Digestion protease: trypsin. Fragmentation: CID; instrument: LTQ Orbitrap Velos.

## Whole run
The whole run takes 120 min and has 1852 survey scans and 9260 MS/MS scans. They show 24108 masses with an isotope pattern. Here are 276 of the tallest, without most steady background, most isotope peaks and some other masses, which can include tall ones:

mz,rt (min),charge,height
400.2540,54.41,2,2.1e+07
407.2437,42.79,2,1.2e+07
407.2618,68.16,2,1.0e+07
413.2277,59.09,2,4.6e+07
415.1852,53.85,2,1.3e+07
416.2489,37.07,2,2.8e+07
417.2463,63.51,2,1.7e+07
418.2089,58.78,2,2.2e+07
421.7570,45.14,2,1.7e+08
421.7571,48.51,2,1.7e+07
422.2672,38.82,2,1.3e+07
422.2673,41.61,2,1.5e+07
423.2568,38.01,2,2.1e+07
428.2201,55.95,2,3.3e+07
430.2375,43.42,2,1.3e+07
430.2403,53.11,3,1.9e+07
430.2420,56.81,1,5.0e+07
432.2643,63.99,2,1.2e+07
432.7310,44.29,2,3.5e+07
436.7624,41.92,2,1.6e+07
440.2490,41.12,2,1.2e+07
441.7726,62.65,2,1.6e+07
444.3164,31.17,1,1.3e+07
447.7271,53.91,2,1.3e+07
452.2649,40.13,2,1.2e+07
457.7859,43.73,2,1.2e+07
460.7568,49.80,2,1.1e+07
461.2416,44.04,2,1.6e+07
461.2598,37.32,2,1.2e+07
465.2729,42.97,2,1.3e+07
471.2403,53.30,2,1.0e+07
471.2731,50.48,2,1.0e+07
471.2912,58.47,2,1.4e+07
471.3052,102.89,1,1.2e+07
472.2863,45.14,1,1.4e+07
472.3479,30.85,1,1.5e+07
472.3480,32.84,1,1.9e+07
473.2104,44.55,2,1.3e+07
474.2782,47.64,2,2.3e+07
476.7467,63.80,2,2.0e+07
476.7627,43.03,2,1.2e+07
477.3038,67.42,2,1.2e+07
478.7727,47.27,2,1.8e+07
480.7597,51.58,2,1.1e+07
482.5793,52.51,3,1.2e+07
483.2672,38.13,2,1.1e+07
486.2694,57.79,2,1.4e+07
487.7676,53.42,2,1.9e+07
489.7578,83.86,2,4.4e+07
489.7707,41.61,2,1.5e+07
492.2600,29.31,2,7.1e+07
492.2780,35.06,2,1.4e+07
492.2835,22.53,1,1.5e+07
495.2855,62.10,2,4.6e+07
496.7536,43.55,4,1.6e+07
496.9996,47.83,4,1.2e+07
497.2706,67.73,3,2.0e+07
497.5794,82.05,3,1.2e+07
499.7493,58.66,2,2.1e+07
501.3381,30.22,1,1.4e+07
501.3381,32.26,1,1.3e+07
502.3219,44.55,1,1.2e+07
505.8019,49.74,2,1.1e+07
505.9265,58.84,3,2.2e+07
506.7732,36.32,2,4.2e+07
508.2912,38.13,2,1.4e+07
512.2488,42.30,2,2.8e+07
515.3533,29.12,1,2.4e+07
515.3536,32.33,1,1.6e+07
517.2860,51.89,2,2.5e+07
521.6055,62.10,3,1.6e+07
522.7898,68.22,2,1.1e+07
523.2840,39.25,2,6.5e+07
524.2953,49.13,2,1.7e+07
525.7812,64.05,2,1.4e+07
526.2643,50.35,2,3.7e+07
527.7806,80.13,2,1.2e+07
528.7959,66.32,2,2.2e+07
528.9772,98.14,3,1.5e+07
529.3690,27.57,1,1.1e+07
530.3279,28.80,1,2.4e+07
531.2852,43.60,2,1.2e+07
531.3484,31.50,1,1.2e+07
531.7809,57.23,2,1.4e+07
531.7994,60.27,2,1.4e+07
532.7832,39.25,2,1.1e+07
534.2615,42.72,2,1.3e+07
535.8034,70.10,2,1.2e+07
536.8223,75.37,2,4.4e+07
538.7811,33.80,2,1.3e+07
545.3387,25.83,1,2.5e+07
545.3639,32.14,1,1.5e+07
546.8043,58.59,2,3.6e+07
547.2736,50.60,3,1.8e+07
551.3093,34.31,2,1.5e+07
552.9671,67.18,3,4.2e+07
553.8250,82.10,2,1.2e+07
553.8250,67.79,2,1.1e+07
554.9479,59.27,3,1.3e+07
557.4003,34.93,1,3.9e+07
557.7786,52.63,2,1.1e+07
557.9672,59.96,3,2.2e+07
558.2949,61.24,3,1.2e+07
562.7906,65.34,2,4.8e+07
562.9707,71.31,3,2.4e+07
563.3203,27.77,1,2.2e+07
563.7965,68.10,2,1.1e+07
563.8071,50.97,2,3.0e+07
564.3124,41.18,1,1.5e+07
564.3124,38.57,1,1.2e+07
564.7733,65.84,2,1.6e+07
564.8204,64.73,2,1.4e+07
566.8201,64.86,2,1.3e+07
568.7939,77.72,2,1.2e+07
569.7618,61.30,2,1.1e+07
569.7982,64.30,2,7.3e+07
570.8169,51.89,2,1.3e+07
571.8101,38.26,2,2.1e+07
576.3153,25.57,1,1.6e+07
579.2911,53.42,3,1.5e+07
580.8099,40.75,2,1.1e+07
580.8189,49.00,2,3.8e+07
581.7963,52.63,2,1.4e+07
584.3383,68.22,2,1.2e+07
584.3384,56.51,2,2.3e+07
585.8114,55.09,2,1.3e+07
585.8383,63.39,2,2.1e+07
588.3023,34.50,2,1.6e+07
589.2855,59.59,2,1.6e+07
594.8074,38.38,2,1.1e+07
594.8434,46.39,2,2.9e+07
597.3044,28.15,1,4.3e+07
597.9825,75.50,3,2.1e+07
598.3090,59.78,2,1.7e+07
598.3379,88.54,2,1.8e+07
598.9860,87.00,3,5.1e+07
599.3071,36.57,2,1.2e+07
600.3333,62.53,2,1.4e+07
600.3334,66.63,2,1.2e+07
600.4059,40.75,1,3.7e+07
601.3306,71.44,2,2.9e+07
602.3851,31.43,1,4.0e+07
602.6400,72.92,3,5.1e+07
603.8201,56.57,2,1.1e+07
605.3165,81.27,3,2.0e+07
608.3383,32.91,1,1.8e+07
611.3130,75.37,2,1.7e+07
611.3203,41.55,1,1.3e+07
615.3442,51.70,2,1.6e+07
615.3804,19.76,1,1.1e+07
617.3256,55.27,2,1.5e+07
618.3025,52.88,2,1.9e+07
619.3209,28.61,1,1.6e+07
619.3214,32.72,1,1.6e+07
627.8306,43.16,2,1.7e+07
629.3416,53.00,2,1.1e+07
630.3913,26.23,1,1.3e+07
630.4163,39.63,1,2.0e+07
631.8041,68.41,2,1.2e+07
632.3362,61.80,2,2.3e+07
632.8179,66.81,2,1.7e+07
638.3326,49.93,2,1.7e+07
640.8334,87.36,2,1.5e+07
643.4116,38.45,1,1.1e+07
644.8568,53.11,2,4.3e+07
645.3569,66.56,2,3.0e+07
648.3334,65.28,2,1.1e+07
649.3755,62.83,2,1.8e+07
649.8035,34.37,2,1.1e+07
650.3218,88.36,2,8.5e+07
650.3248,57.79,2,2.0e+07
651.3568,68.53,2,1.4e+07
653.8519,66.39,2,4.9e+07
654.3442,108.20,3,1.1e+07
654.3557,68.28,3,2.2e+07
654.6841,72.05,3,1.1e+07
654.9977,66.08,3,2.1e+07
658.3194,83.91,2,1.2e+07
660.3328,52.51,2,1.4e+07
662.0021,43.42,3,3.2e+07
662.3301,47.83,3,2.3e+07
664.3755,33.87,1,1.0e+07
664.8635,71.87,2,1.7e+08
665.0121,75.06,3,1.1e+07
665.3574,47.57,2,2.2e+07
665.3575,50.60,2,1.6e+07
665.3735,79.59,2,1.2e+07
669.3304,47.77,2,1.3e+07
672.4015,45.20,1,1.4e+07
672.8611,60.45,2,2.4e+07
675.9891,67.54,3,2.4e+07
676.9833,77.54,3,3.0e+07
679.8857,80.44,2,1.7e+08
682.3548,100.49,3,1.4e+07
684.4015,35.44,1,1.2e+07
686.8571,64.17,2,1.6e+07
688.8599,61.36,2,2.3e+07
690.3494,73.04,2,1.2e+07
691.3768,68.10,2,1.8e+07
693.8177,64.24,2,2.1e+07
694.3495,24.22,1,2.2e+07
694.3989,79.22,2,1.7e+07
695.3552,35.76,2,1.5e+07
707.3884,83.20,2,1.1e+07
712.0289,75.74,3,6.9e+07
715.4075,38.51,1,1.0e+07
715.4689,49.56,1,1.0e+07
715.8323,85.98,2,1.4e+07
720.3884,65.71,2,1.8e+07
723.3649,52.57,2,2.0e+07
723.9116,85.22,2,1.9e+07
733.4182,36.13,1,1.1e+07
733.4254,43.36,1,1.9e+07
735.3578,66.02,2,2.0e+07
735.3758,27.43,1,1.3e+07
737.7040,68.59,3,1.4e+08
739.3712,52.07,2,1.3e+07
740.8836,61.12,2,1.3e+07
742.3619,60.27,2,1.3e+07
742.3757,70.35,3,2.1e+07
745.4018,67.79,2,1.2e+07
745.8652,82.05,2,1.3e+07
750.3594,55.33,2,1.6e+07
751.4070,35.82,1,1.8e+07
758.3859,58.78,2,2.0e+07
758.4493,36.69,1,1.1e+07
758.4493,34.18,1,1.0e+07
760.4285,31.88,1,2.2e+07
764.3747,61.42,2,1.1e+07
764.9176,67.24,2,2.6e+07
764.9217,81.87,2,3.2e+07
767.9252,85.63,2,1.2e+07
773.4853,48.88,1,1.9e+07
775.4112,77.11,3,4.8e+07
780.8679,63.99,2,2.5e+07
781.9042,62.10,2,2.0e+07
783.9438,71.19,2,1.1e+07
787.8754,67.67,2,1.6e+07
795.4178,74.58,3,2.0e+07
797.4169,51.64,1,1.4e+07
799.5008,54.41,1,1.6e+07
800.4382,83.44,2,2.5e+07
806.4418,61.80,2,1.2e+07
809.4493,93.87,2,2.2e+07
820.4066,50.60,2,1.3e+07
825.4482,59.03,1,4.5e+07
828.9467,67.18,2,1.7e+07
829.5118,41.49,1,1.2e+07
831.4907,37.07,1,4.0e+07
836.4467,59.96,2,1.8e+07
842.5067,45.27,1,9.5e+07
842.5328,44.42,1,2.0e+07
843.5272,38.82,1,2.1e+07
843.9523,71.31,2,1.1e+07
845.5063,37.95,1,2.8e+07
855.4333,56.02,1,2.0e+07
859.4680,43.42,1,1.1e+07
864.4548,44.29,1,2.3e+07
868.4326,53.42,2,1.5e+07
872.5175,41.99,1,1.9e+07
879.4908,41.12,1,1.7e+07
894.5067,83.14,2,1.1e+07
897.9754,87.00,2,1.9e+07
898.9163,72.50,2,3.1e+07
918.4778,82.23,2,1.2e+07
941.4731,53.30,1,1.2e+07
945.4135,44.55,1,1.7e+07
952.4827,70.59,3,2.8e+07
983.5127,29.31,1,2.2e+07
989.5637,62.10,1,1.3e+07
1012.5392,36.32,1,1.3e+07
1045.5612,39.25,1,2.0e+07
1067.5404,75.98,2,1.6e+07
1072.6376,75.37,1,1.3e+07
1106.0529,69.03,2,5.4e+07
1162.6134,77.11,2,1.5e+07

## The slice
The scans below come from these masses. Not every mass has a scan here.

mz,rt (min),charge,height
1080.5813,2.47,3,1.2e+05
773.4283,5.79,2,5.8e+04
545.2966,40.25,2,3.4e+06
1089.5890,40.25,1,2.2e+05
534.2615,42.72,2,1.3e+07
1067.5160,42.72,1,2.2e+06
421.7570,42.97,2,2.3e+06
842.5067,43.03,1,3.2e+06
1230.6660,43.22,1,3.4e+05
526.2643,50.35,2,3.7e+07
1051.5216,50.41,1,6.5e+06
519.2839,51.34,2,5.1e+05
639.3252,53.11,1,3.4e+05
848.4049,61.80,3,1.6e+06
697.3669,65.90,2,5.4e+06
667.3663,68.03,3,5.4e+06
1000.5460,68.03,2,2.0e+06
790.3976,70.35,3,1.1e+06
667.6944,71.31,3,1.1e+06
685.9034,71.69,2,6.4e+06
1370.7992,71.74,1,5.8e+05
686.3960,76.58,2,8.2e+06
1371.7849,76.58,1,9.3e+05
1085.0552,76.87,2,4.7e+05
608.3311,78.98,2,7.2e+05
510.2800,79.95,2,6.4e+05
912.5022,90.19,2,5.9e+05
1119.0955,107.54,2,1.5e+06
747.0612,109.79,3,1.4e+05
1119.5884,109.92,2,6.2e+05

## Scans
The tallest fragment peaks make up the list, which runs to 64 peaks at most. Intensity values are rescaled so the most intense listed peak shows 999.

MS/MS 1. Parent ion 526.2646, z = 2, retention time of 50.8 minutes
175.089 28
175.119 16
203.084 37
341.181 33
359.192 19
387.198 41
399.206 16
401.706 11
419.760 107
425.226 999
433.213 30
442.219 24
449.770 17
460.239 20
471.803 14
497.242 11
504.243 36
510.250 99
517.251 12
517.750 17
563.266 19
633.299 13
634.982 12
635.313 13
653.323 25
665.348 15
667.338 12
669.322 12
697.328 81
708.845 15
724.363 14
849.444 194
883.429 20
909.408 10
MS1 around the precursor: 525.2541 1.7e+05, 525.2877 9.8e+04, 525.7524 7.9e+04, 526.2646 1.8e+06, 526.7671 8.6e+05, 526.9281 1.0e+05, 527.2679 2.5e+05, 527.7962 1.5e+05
Putative peptide: MAPVESYVR - 0.90
Ions assigned:
a2: 175.089
y1: 175.119
b2: 203.084
b4: 399.206
y7++: 425.226
precursor-NH3++: 517.750
y5-H2O: 635.313
y5: 653.323
y7: 849.444

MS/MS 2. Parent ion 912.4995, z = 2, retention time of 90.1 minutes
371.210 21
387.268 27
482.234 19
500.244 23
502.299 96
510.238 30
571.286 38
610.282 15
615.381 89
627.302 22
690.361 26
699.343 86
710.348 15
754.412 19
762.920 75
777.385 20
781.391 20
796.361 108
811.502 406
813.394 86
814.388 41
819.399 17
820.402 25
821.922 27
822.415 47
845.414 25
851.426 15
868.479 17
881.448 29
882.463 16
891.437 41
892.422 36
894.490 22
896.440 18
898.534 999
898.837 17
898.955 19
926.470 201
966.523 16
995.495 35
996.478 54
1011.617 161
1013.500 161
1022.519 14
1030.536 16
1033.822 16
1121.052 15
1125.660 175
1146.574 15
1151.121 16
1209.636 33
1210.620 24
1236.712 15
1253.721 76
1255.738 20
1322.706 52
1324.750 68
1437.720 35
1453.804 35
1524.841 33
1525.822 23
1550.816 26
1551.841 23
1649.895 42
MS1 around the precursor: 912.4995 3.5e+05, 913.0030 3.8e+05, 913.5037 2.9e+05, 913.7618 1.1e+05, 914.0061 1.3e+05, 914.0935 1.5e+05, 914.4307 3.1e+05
Putative peptide: LWAEAQNISPVLDIVR - 0.99
Ions assigned:
b3: 371.210
y3: 387.268
b4-H2O: 482.234
b4: 500.244
y4: 502.299
b5: 571.286
y5: 615.381
b6: 699.343
y14-NH3++: 754.412
y14++: 762.920
b7-NH3: 796.361
y7: 811.502
b7: 813.394
y8: 898.534
b8: 926.470
b9-H2O: 995.495
b9-NH3: 996.478
y9: 1011.617
b9: 1013.500
y10: 1125.660
b11: 1209.636
y11-NH3: 1236.712
y11: 1253.721
b12: 1322.706
y12: 1324.750
b13: 1437.720
y13: 1453.804
y14: 1524.841
b14: 1550.816
b15: 1649.895

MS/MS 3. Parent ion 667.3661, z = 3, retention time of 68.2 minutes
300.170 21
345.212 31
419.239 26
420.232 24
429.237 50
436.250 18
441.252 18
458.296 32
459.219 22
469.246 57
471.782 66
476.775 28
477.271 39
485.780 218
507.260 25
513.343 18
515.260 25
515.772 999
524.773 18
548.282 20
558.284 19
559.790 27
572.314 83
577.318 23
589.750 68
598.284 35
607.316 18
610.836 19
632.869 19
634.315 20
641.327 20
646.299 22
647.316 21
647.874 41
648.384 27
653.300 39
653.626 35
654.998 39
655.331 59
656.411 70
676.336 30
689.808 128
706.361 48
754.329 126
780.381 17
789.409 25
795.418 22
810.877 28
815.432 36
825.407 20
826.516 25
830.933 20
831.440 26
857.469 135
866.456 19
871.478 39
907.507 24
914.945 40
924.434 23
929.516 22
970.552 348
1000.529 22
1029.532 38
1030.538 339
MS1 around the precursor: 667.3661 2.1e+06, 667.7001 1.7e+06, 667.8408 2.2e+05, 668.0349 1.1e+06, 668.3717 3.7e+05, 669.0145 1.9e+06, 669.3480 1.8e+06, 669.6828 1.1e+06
Putative peptide: VSENKVSIIPNLESETLK - 0.90
Ions assigned:
b8-H2O++: 420.232
b8++: 429.237
internal SENK: 459.219
b9-H2O++: 476.775
b9-NH3++: 477.271
b9++: 485.780
y9-NH3++: 507.260
y9++: 515.772
b5: 558.284
y10++: 572.314
y5: 577.318
b12++: 647.874
y6: 706.361
b8: 857.469
b9: 970.552
y9: 1030.538

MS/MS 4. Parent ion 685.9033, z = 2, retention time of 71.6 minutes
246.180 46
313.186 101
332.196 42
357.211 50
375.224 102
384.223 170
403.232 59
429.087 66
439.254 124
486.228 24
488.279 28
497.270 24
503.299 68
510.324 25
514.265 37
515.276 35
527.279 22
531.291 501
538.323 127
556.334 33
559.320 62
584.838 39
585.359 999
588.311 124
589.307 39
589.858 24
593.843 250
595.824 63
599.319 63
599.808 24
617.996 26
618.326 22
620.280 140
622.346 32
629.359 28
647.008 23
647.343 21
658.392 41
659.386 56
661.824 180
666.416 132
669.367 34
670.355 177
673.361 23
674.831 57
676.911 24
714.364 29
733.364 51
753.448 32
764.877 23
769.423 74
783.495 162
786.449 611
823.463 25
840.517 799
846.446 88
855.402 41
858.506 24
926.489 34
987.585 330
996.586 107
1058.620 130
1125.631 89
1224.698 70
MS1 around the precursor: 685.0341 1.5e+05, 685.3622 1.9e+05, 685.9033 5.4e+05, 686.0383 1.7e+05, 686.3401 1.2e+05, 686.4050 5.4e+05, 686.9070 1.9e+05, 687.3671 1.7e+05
Putative peptide: IAQAFGVVPIEVK - 0.99
Ions assigned:
y2: 246.180
b3: 313.186
y3-H2O: 357.211
y3: 375.224
b4: 384.223
internal FGVV: 403.232
internal VPIE: 439.254
a5: 503.299
b5-NH3: 514.265
b5: 531.291
y11-H2O++: 584.838
y5: 585.359
b6: 588.311
y11++: 593.843
y12++: 629.359
y6-H2O: 666.416
b7-H2O: 669.367
b7-NH3: 670.355
b8-NH3: 769.423
y7: 783.495
b8: 786.449
y8: 840.517
y9: 987.585
b10: 996.586
y10: 1058.620
b11: 1125.631
b12: 1224.698

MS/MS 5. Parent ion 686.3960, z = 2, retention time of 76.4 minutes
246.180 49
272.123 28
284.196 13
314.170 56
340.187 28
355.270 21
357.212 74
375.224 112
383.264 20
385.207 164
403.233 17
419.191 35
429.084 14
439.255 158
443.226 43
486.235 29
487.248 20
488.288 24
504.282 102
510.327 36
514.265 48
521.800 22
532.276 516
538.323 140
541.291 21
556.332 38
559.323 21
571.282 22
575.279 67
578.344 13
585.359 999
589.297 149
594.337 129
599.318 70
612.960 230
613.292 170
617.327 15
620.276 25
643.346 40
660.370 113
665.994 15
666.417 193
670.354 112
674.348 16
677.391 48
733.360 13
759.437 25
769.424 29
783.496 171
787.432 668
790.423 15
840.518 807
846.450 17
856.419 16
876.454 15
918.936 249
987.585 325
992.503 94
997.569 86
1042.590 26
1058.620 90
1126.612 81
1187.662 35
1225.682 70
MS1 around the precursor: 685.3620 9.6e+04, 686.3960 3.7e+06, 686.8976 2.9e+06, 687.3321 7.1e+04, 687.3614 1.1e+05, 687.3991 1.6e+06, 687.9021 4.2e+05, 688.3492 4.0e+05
Against scan 4, the neutral mass is about 0.99 Da heavier. Shared peaks include that scan's y2, y3, y5, y7, y8, y9 and y10. Moved by the same mass: that scan's b3 to 314.170, b4 to 385.207, b5 to 532.276, b6 to 589.297, b8 to 787.432.
Putative peptide: IAQ(deam)AFGVVPIEVK - 0.99
Ions assigned:
y2: 246.180
internal AQ(deam)A: 272.123
b3: 314.170
internal PIE: 340.187
y3-H2O: 357.212
y3: 375.224
b4: 385.207
internal FGVV: 403.233
internal AQ(deam)AF: 419.191
internal VPIE: 439.255
a5: 504.282
b5-H2O: 514.265
b5: 532.276
b6-H2O: 571.282
y5: 585.359
b6: 589.297
y11++: 594.337
y6-H2O: 666.417
b7-H2O: 670.354
precursor-H2O++: 677.391
a8: 759.437
b8-H2O: 769.424
y7: 783.496
b8: 787.432
y8: 840.518
y9: 987.585
b10: 997.569
y10: 1058.620
b11: 1126.612
y11: 1187.662
b12: 1225.682

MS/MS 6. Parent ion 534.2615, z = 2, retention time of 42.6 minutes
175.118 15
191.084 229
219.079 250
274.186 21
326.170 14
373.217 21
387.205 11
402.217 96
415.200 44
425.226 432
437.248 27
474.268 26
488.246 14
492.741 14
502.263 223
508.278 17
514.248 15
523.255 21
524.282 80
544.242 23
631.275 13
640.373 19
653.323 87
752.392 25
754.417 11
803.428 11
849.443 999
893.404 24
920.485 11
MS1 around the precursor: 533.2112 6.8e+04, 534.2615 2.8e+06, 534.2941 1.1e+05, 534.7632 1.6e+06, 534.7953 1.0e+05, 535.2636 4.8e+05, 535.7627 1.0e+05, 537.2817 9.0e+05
Against scan 1, this peptide measures about 15.99 Da heavier. Recurring here: scan 1's y1, y5, y7 and y7++. Moved by the same mass: that scan's b2 to 219.079, b4 to 415.200.
Putative peptide: M(ox)APVESYVR - 0.99
Ions assigned:
y1: 175.118
a2: 191.084
b2: 219.079
y2: 274.186
internal PVE: 326.170
a4: 387.205
b4: 415.200
y7++: 425.226
y3: 437.248
precursor-CH4SO++: 502.263
y4: 524.282
b5: 544.242
b6: 631.275
y5: 653.323
y6: 752.392
y7: 849.443
b8: 893.404
y8: 920.485

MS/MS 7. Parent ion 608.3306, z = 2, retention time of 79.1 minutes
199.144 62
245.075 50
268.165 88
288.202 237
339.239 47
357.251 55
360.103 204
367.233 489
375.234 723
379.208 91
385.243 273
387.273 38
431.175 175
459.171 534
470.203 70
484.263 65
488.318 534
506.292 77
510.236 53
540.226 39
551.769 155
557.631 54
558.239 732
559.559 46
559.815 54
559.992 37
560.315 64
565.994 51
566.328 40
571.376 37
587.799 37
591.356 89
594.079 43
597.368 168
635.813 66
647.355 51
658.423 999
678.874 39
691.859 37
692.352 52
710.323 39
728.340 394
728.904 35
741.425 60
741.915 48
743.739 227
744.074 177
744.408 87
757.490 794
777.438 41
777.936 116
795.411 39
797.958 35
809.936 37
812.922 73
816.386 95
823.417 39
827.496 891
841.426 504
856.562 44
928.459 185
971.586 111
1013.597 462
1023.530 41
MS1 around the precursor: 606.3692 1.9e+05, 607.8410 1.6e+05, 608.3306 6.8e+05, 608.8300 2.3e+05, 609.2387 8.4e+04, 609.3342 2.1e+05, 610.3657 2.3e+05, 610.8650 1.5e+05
Putative peptide: DEDVVGLISIR - 0.99
Ions assigned:
internal VV: 199.144
b2: 245.075
y2: 288.202
b3: 360.103
y3: 375.234
a4: 431.175
b4: 459.171
y4: 488.318
b5-H2O: 540.226
b5: 558.239
y6: 658.423
b7: 728.340
y7: 757.490
b8-H2O: 823.417
b8: 841.426
y8: 856.562
b9: 928.459
y9: 971.586
b10-H2O: 1023.530

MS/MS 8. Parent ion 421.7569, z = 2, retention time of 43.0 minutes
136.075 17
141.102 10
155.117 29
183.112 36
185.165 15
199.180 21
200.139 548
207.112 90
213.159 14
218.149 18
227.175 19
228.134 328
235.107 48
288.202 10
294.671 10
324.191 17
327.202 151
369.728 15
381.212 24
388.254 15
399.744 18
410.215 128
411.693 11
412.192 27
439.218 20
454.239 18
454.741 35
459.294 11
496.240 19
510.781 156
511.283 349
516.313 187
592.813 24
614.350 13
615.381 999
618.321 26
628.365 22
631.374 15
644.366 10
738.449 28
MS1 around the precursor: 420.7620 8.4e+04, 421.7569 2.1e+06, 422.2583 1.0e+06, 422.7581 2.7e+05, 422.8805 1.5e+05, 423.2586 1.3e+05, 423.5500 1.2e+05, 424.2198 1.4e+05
Putative peptide: NIVGAGLAK - 0.98
Ions assigned:
internal IV-CO: 185.165
a2: 200.139
internal IV: 213.159
y2: 218.149
b2: 228.134
b3: 327.202
y4: 388.254
y5: 459.294
y6: 516.313
y7: 615.381

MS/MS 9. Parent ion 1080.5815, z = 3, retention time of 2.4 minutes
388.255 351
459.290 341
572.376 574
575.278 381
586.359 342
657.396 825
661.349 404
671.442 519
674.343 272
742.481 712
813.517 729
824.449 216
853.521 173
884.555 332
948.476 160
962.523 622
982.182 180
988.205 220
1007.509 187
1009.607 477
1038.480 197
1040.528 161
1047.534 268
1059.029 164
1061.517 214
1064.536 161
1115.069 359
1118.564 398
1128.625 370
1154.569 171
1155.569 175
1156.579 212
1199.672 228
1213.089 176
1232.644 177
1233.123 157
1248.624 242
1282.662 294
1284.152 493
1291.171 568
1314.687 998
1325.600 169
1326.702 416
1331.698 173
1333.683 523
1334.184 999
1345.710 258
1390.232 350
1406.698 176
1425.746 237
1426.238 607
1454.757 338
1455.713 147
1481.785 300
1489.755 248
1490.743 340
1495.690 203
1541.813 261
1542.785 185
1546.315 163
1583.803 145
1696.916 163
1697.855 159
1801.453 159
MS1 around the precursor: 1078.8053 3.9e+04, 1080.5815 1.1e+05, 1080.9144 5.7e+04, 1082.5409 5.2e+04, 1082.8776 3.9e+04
Putative peptide: YIPIVAPVGVTSEGEALNIN(deam)ADEAAAVIAGALK with an M+2 precursor - 0.90
Ions assigned:
y4: 388.255
y5: 459.290
y6: 572.376
b5: 586.359
b6: 657.396
y7: 671.442
y8: 742.481
y9: 813.517
b8: 853.521
y10: 884.555
b10: 1009.607
y22++: 1064.536
y23++: 1115.069
y12: 1128.625
y27-NH3++: 1282.662
y27++: 1291.171
y14: 1314.687
y16: 1541.813
b17: 1696.916

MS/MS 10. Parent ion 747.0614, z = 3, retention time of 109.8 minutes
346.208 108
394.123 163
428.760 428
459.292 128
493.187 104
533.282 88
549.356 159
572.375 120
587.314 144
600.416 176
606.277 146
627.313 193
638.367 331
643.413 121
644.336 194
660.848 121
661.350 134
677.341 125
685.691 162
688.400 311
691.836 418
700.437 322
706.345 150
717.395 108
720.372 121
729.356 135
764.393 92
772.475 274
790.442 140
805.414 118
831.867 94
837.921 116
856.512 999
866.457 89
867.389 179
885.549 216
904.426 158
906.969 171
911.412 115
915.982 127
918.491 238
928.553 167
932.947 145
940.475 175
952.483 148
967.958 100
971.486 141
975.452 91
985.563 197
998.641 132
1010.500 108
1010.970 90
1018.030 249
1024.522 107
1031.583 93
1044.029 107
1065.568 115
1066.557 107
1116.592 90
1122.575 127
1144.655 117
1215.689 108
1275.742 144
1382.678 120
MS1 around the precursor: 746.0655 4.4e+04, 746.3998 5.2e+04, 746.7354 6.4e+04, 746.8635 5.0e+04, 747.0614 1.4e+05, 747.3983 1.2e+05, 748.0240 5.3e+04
Putative peptide: LTYGAAQ(deam)VLFGMEPDLTLLGK with an M+1 precursor - 0.70
Ions assigned:
y8++: 428.760
y11++: 587.314
y12++: 660.848
y12++ iso1: 661.350
b7: 706.345
y13++: 717.395
b8: 805.414
y8: 856.512
b9: 918.491
y9: 985.563
b10: 1065.568
y10: 1116.592
b11: 1122.575
b13: 1382.678

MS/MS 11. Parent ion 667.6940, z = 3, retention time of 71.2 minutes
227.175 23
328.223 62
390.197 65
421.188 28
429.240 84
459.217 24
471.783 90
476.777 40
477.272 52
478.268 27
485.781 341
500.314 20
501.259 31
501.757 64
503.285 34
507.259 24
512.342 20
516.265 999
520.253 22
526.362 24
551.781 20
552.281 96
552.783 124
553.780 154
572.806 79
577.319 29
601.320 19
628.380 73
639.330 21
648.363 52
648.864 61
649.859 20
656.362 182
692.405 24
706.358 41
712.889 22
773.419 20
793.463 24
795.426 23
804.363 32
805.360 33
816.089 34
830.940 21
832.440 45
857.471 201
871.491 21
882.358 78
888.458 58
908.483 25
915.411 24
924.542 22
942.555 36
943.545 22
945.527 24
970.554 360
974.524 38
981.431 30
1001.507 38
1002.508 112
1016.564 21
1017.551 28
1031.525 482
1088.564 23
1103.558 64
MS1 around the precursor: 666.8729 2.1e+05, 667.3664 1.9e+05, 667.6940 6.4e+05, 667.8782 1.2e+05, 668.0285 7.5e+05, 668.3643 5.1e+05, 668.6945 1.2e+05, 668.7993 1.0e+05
Compared with scan 3, this peptide measures about 0.98 Da heavier. Shared peaks include that scan's b8, b8++, b9, b9++, y5 and y6. Shifted by that mass, divided by the ion's charge: that scan's b12++ to 648.363, y9 to 1031.525, y9++ to 516.265, y10++ to 572.806.
Putative peptide: VSENKVSIIPN(deam)LESETLK - 0.55
Ions assigned:
internal II: 227.175
b8++: 429.240
internal SENK: 459.217
b9-H2O++: 476.777
b9-NH3++: 477.272
b9++: 485.781
y9-H2O++: 507.259
y9++: 516.265
y10++: 572.806
y5: 577.319
b12++: 648.363
b12++ iso1: 648.864
y6: 706.358
b13++: 712.889
b8: 857.471
a9: 942.555
b9: 970.554
y9: 1031.525

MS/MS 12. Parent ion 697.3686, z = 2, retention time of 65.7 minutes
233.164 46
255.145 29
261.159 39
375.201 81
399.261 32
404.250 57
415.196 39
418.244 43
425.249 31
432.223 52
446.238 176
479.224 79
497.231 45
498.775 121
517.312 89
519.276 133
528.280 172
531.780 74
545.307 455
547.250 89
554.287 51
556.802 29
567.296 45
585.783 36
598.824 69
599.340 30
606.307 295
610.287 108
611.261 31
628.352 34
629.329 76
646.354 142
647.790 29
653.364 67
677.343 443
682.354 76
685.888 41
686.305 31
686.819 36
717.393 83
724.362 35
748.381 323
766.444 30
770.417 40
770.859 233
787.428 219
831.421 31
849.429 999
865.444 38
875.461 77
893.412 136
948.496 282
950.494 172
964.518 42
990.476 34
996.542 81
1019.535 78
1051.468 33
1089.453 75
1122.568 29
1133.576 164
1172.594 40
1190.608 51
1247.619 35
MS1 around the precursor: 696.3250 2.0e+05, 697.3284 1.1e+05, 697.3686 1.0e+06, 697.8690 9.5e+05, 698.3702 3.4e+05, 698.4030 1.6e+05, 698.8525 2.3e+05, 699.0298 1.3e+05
Putative peptide: FLNAVTAASDSLGK - 0.99
Ions assigned:
a2: 233.164
b2: 261.159
b3: 375.201
y4: 404.250
a4: 418.244
b4: 446.238
a5: 517.312
y5: 519.276
b5-NH3: 528.280
b5: 545.307
y12++: 567.296
y6: 606.307
b6-NH3: 629.329
b6: 646.354
y7: 677.343
b7: 717.393
y8: 748.381
b8-H2O: 770.417
y9-H2O: 831.421
y9: 849.429
b9: 875.461
y10: 948.496
y11: 1019.535
y12: 1133.576
b12-H2O: 1172.594
b12: 1190.608
b13: 1247.619

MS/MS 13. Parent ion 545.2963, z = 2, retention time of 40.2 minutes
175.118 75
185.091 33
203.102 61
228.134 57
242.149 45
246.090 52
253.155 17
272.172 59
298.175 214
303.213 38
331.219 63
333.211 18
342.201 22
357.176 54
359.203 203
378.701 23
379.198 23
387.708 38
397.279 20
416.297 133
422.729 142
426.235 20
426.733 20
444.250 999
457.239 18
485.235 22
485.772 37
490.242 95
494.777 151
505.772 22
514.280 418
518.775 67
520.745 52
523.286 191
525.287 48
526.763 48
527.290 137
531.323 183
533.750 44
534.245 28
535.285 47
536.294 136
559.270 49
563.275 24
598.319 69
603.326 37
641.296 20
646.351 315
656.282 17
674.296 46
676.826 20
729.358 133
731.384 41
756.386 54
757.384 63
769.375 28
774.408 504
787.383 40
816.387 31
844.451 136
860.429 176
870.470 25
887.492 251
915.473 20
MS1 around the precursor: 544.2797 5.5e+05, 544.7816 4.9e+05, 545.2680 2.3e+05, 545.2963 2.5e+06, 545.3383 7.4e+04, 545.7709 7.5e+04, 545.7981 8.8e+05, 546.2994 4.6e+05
Putative peptide: TTIQDDLKR - 0.99
Ions assigned:
y1: 175.118
b2-H2O: 185.091
b2: 203.102
internal IQ: 242.149
b3-H2O: 298.175
y2: 303.213
internal IQD: 357.176
y6-H2O++: 378.701
y6-NH3++: 379.198
y6++: 387.708
y3: 416.297
b4-H2O: 426.235
y8-H2O++: 485.772
y8++: 494.777
y4: 531.323
precursor-H2O++: 536.294
b5: 559.270
y5: 646.351
b6-H2O: 656.282
b6: 674.296
y6-NH3: 757.384
b7-H2O: 769.375
y6: 774.408
b7: 787.383
y7-NH3: 870.470
y7: 887.492
b8: 915.473

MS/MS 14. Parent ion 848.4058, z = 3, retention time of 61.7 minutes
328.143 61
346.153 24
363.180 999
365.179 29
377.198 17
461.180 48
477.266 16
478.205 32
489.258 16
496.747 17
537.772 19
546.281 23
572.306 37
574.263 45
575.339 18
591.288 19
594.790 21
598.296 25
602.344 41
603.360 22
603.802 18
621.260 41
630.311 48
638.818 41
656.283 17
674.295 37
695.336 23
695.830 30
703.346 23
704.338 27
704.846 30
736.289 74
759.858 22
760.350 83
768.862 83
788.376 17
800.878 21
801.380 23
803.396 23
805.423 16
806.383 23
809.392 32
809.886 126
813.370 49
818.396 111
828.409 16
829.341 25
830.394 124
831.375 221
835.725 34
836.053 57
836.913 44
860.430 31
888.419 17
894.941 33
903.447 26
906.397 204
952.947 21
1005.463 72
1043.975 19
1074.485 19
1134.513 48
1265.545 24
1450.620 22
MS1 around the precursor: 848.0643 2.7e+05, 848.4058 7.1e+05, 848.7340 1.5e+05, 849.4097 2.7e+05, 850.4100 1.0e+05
Putative peptide: QVIDRDHQVNAMEVGIDEDCVR with an M+2 precursor - 0.90
Ions assigned:
y3: 377.198
b8++: 496.747
b9-NH3++: 537.772
b9++: 546.281
b10-NH3++: 594.790
y5: 621.260
b11-NH3++: 630.311
b11++: 638.818
b12-H2O++: 695.336
b12-NH3++: 695.830
b12++: 704.338
b12++ iso1: 704.846
y6: 736.289
b13-H2O++: 759.858
b13-NH3++: 760.350
b13++: 768.862
b14-H2O++: 809.392
b14-NH3++: 809.886
b14++: 818.396
b16-NH3++: 894.941
b16++: 903.447
y8: 906.397
y9: 1005.463
b19-NH3++: 1074.485
y10: 1134.513
y11: 1265.545
y13: 1450.620

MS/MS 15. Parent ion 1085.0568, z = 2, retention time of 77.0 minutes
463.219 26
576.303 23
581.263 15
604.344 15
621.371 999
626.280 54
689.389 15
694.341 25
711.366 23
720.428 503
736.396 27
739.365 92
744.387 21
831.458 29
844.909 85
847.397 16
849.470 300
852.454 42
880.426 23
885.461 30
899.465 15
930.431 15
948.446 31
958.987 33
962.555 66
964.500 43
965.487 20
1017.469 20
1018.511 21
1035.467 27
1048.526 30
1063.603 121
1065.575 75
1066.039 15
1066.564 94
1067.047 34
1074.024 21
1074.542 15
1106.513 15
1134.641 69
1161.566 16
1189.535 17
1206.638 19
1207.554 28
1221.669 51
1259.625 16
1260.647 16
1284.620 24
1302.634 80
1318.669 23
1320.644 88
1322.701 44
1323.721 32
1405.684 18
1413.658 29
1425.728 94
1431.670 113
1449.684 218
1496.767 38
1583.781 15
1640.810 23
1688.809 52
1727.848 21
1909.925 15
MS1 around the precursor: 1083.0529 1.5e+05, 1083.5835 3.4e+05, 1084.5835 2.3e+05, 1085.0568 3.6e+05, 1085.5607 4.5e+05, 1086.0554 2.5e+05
Putative peptide: GIALSSGSACTSATLEPSYILK - 0.99
Ions assigned:
y6: 720.428
b9: 744.387
y7-H2O: 831.458
b10: 847.397
y7: 849.470
b11-H2O: 930.431
b11: 948.446
y8: 962.555
b12-H2O: 1017.469
b12: 1035.467
y9: 1063.603
b13: 1106.513
y10: 1134.641
b14: 1207.554
y11: 1221.669
b15-H2O: 1302.634
b15: 1320.644
y13: 1425.728
b16-H2O: 1431.670
b16: 1449.684
y14: 1496.767
y15: 1583.781
y16: 1640.810
y17: 1727.848
b20: 1909.925

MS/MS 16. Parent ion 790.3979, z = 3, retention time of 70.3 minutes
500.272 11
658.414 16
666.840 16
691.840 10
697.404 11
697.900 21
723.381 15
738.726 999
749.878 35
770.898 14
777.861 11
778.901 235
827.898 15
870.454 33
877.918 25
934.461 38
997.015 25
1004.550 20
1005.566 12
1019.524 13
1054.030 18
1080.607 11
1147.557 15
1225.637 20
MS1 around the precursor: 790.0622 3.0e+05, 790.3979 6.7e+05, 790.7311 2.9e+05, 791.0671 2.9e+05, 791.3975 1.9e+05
Putative peptide: FNNPEGLAISSDGKTLYIADSR with an M+1 precursor - 0.45
Ions assigned:
y19++: 997.015
b20++: 1054.030

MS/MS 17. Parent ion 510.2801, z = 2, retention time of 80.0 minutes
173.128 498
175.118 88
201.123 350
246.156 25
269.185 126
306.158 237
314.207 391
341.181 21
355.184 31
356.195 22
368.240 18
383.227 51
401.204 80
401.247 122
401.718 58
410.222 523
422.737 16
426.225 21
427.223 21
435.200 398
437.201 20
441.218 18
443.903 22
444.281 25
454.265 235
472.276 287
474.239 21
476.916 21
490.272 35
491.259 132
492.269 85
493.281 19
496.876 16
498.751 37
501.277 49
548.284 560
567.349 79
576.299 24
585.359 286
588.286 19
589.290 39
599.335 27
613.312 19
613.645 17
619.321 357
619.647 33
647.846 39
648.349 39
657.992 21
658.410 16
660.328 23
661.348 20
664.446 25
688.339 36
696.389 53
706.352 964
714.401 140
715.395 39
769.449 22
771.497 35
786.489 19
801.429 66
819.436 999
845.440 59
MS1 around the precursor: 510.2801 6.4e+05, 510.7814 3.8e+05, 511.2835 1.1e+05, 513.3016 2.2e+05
Putative peptide: SLLSALEMR - 0.99
Ions assigned:
a2: 173.128
y1: 175.118
b2: 201.123
y2: 306.158
b3: 314.207
b4-H2O: 383.227
internal SALE: 401.204
y7++: 410.222
y3: 435.200
a5: 444.281
b5-H2O: 454.265
b5: 472.276
precursor-H2O++: 501.277
y4: 548.284
b6-H2O: 567.349
b6: 585.359
y5: 619.321
y6-H2O: 688.339
b7-H2O: 696.389
y6: 706.352
b7: 714.401
y7-H2O: 801.429
y7: 819.436
b8: 845.440

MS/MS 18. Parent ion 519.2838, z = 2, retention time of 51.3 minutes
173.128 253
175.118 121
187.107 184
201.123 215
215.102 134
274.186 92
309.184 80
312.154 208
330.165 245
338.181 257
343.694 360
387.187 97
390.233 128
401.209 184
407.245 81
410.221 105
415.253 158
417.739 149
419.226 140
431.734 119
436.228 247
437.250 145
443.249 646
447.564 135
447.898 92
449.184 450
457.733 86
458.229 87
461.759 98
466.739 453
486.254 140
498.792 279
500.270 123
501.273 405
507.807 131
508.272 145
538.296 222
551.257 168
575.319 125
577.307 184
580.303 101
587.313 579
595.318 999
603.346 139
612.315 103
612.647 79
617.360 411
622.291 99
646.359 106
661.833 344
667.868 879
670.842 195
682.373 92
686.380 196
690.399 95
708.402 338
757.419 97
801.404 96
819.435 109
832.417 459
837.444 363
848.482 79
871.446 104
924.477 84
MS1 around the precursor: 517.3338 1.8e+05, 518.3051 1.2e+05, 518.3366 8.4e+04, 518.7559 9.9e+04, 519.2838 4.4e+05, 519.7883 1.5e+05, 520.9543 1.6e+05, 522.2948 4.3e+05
Putative peptide: LSELGTVYR - 0.99
Ions assigned:
a2: 173.128
y1: 175.118
b2: 201.123
b3-H2O: 312.154
b3: 330.165
y2: 338.181
internal SELG: 387.187
y7-H2O++: 410.221
a4: 415.253
y7++: 419.226
y3: 437.250
b4: 443.249
b5: 500.270
y4: 538.296
y5-H2O: 577.307
y5: 595.318
b7-H2O: 682.373
y6: 708.402
y7-H2O: 819.435
y7: 837.444
y8: 924.477

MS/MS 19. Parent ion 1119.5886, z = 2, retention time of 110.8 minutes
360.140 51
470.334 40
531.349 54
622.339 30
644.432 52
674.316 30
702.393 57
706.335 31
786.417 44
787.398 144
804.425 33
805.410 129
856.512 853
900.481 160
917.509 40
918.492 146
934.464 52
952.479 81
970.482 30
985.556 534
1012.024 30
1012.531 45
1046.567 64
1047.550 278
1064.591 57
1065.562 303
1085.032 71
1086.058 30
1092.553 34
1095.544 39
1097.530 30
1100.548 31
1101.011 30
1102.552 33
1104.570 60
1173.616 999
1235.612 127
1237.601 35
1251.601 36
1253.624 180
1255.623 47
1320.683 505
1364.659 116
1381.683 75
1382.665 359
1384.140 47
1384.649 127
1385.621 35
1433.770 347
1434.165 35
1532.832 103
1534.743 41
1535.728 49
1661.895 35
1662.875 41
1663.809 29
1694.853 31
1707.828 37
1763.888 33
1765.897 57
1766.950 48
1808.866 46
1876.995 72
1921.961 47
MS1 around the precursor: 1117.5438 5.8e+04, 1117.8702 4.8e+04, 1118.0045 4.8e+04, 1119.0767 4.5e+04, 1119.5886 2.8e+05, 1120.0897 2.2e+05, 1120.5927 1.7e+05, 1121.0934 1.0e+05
Putative peptide: LTYGAAQ(deam)VLFGMEPDLTLLGK - 0.98
Ions assigned:
y5: 531.349
y6: 644.432
b7: 706.335
b8-H2O: 787.398
b8: 805.410
y8: 856.512
b9-H2O: 900.481
b9: 918.492
y9: 985.556
y19++: 1012.531
b10-H2O: 1047.550
b10: 1065.562
b11-H2O: 1104.570
y11: 1173.616
b12-H2O: 1235.612
b12: 1253.624
y12: 1320.683
b13-H2O: 1364.659
b13: 1382.665
y13: 1433.770
y14: 1532.832
y15: 1661.895
b16: 1707.828
b17: 1808.866
b18: 1921.961

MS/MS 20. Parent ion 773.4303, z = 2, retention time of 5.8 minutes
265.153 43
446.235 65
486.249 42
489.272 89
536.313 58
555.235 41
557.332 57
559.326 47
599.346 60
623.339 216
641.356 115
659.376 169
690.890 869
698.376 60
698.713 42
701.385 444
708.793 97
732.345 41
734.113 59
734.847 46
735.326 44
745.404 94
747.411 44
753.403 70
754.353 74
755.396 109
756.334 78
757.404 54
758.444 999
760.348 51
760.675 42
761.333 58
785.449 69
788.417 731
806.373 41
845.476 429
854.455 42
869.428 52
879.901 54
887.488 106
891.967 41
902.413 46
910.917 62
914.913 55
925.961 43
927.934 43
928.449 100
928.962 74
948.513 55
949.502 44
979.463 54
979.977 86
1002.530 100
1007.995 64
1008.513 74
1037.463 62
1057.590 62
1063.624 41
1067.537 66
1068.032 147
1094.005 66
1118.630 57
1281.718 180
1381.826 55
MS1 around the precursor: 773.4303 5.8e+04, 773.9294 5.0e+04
Putative peptide: not identified

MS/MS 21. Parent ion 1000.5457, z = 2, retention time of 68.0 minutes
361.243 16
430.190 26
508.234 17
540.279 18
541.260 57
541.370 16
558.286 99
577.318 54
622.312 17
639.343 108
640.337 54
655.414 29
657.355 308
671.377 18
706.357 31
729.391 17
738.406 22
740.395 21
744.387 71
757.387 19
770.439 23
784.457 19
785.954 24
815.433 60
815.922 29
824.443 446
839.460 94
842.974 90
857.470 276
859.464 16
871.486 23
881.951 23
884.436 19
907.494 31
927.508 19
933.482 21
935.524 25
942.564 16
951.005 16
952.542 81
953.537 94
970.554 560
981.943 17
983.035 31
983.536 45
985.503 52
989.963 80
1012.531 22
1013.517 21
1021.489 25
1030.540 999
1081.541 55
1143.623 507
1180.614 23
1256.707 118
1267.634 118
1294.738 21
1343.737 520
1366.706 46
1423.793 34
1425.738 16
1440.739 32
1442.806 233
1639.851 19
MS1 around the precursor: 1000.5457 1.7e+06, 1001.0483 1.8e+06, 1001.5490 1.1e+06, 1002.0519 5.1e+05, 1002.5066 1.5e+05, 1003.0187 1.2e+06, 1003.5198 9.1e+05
Same neutral mass as scan 3, in a different charge state and at about the same time. The peaks in common include scan 3's b5, b8, b9, y5, y6 and y9.
Putative peptide: VSENKVSIIPNLESETLK - 0.99
Ions assigned:
y3: 361.243
b4: 430.190
b5-H2O: 540.279
b5-NH3: 541.260
b5: 558.286
y5: 577.318
b6-H2O: 639.343
b6: 657.355
y6: 706.357
b7: 744.387
y14++: 785.954
b8-H2O: 839.460
y15++: 842.974
b8: 857.470
y16++: 907.494
y8: 933.482
a9: 942.564
y17++: 951.005
b9-H2O: 952.542
b9-H2O iso1: 953.537
b9: 970.554
y9-H2O: 1012.531
y9-NH3: 1013.517
y9: 1030.540
y10: 1143.623
y11: 1256.707
b12: 1294.738
y12: 1343.737
y13: 1442.806
b15: 1639.851

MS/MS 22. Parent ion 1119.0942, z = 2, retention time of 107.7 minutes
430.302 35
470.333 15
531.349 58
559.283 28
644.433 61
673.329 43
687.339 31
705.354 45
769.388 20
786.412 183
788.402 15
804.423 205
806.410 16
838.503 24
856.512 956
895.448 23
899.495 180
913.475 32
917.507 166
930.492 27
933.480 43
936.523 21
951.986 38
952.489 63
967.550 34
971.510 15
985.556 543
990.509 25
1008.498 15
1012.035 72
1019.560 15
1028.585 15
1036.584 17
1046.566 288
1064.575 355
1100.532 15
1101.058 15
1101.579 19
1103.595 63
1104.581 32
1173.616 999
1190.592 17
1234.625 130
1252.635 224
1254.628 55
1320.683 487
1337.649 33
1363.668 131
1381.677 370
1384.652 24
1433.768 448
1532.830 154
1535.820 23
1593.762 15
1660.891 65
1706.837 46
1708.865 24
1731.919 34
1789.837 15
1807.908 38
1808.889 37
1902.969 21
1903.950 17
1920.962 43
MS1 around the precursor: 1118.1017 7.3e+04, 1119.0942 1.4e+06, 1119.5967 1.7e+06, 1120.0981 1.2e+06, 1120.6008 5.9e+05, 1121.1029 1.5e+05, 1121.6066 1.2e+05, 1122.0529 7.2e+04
Compared with scan 19, the neutral mass is about 0.99 Da lighter. The peaks in common include that scan's y5, y6, y8, y9, y11, y12, y13 and y14. Shifted by that mass: scan 19's b7 to 705.354, b8 to 804.423, b9 to 917.507, b10 to 1064.575, b12 to 1252.635.
Putative peptide: LTYGAAQVLFGMEPDLTLLGK - 0.99
Ions assigned:
y4: 430.302
y5: 531.349
b6-H2O: 559.283
y6: 644.433
b7-H2O: 687.339
b7: 705.354
b8-H2O: 786.412
b8: 804.423
y8-H2O: 838.503
y8: 856.512
b9-H2O: 899.495
b9: 917.507
y18++: 930.492
y9-H2O: 967.550
y9: 985.556
y19++: 1012.035
a10: 1036.584
b10-H2O: 1046.566
b10: 1064.575
b11-H2O: 1103.595
y11: 1173.616
b12-H2O: 1234.625
b12: 1252.635
y12: 1320.683
b13-H2O: 1363.668
b13: 1381.677
y13: 1433.768
y14: 1532.830
b15: 1593.762
y15: 1660.891
b16: 1706.837
y16: 1731.919
b18-H2O: 1902.969
b18-NH3: 1903.950
b18: 1920.962

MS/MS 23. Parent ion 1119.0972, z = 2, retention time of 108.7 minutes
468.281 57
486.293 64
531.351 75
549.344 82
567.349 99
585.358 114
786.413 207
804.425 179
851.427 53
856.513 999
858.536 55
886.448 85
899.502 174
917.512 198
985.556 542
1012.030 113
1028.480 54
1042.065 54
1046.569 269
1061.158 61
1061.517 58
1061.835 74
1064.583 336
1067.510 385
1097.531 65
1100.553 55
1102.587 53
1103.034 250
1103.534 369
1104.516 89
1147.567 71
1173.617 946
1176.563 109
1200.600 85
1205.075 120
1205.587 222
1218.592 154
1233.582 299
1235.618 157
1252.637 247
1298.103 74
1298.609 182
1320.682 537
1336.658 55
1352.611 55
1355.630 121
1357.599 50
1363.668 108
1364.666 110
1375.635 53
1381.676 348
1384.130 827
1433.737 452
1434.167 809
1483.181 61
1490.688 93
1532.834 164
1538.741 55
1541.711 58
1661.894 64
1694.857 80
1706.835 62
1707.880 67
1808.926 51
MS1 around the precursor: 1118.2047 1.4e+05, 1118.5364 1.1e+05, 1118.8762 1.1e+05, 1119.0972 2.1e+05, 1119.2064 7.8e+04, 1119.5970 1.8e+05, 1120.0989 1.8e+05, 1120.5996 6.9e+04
The same precursor as scan 22. Recurring here: scan 22's b16, y5, y8, y9, y11, y12, y14 and y19++.
Putative peptide: LTYGAAQVLFGMEPDLTLLGK - 0.90
Ions assigned:
y5: 531.351
b8-H2O: 786.413
b8: 804.425
y8: 856.513
b9-H2O: 899.502
b9: 917.512
y9: 985.556
y19++: 1012.030
b10-H2O: 1046.569
b10: 1064.583
y11: 1173.617
b12-NH3: 1235.618
b12: 1252.637
y12: 1320.682
b13-H2O: 1363.668
b13-NH3: 1364.666
b13: 1381.676
y14: 1532.834
b16: 1706.835

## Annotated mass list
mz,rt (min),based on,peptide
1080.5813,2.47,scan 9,YIPIVAPVGVTSEGEALNIN(deam)ADEAAAVIAGALK with an M+2 precursor
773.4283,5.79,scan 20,unlabelled
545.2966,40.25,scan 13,TTIQDDLKR
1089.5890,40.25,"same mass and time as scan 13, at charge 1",TTIQDDLKR
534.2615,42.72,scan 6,M(ox)APVESYVR
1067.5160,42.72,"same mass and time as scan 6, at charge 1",M(ox)APVESYVR
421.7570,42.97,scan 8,NIVGAGLAK
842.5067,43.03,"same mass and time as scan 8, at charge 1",NIVGAGLAK
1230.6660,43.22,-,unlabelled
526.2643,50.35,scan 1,MAPVESYVR
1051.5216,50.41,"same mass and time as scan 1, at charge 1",MAPVESYVR
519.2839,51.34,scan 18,LSELGTVYR
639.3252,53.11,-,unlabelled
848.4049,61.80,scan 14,QVIDRDHQVNAMEVGIDEDCVR with an M+2 precursor
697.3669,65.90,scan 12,FLNAVTAASDSLGK
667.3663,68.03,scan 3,VSENKVSIIPNLESETLK
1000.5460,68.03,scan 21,VSENKVSIIPNLESETLK
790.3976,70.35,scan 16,FNNPEGLAISSDGKTLYIADSR with an M+1 precursor (only a guess)
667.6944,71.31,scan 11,VSENKVSIIPN(deam)LESETLK (uncertain)
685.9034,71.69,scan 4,IAQAFGVVPIEVK
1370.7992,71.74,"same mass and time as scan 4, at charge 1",IAQAFGVVPIEVK
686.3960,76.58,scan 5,IAQ(deam)AFGVVPIEVK
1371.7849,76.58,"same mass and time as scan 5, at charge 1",IAQ(deam)AFGVVPIEVK
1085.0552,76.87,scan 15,GIALSSGSACTSATLEPSYILK
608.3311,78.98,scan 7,DEDVVGLISIR
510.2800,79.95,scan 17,SLLSALEMR
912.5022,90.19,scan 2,LWAEAQNISPVLDIVR
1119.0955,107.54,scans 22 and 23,LTYGAAQVLFGMEPDLTLLGK
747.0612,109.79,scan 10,LTYGAAQ(deam)VLFGMEPDLTLLGK with an M+1 precursor (uncertain)
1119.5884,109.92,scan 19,LTYGAAQ(deam)VLFGMEPDLTLLGK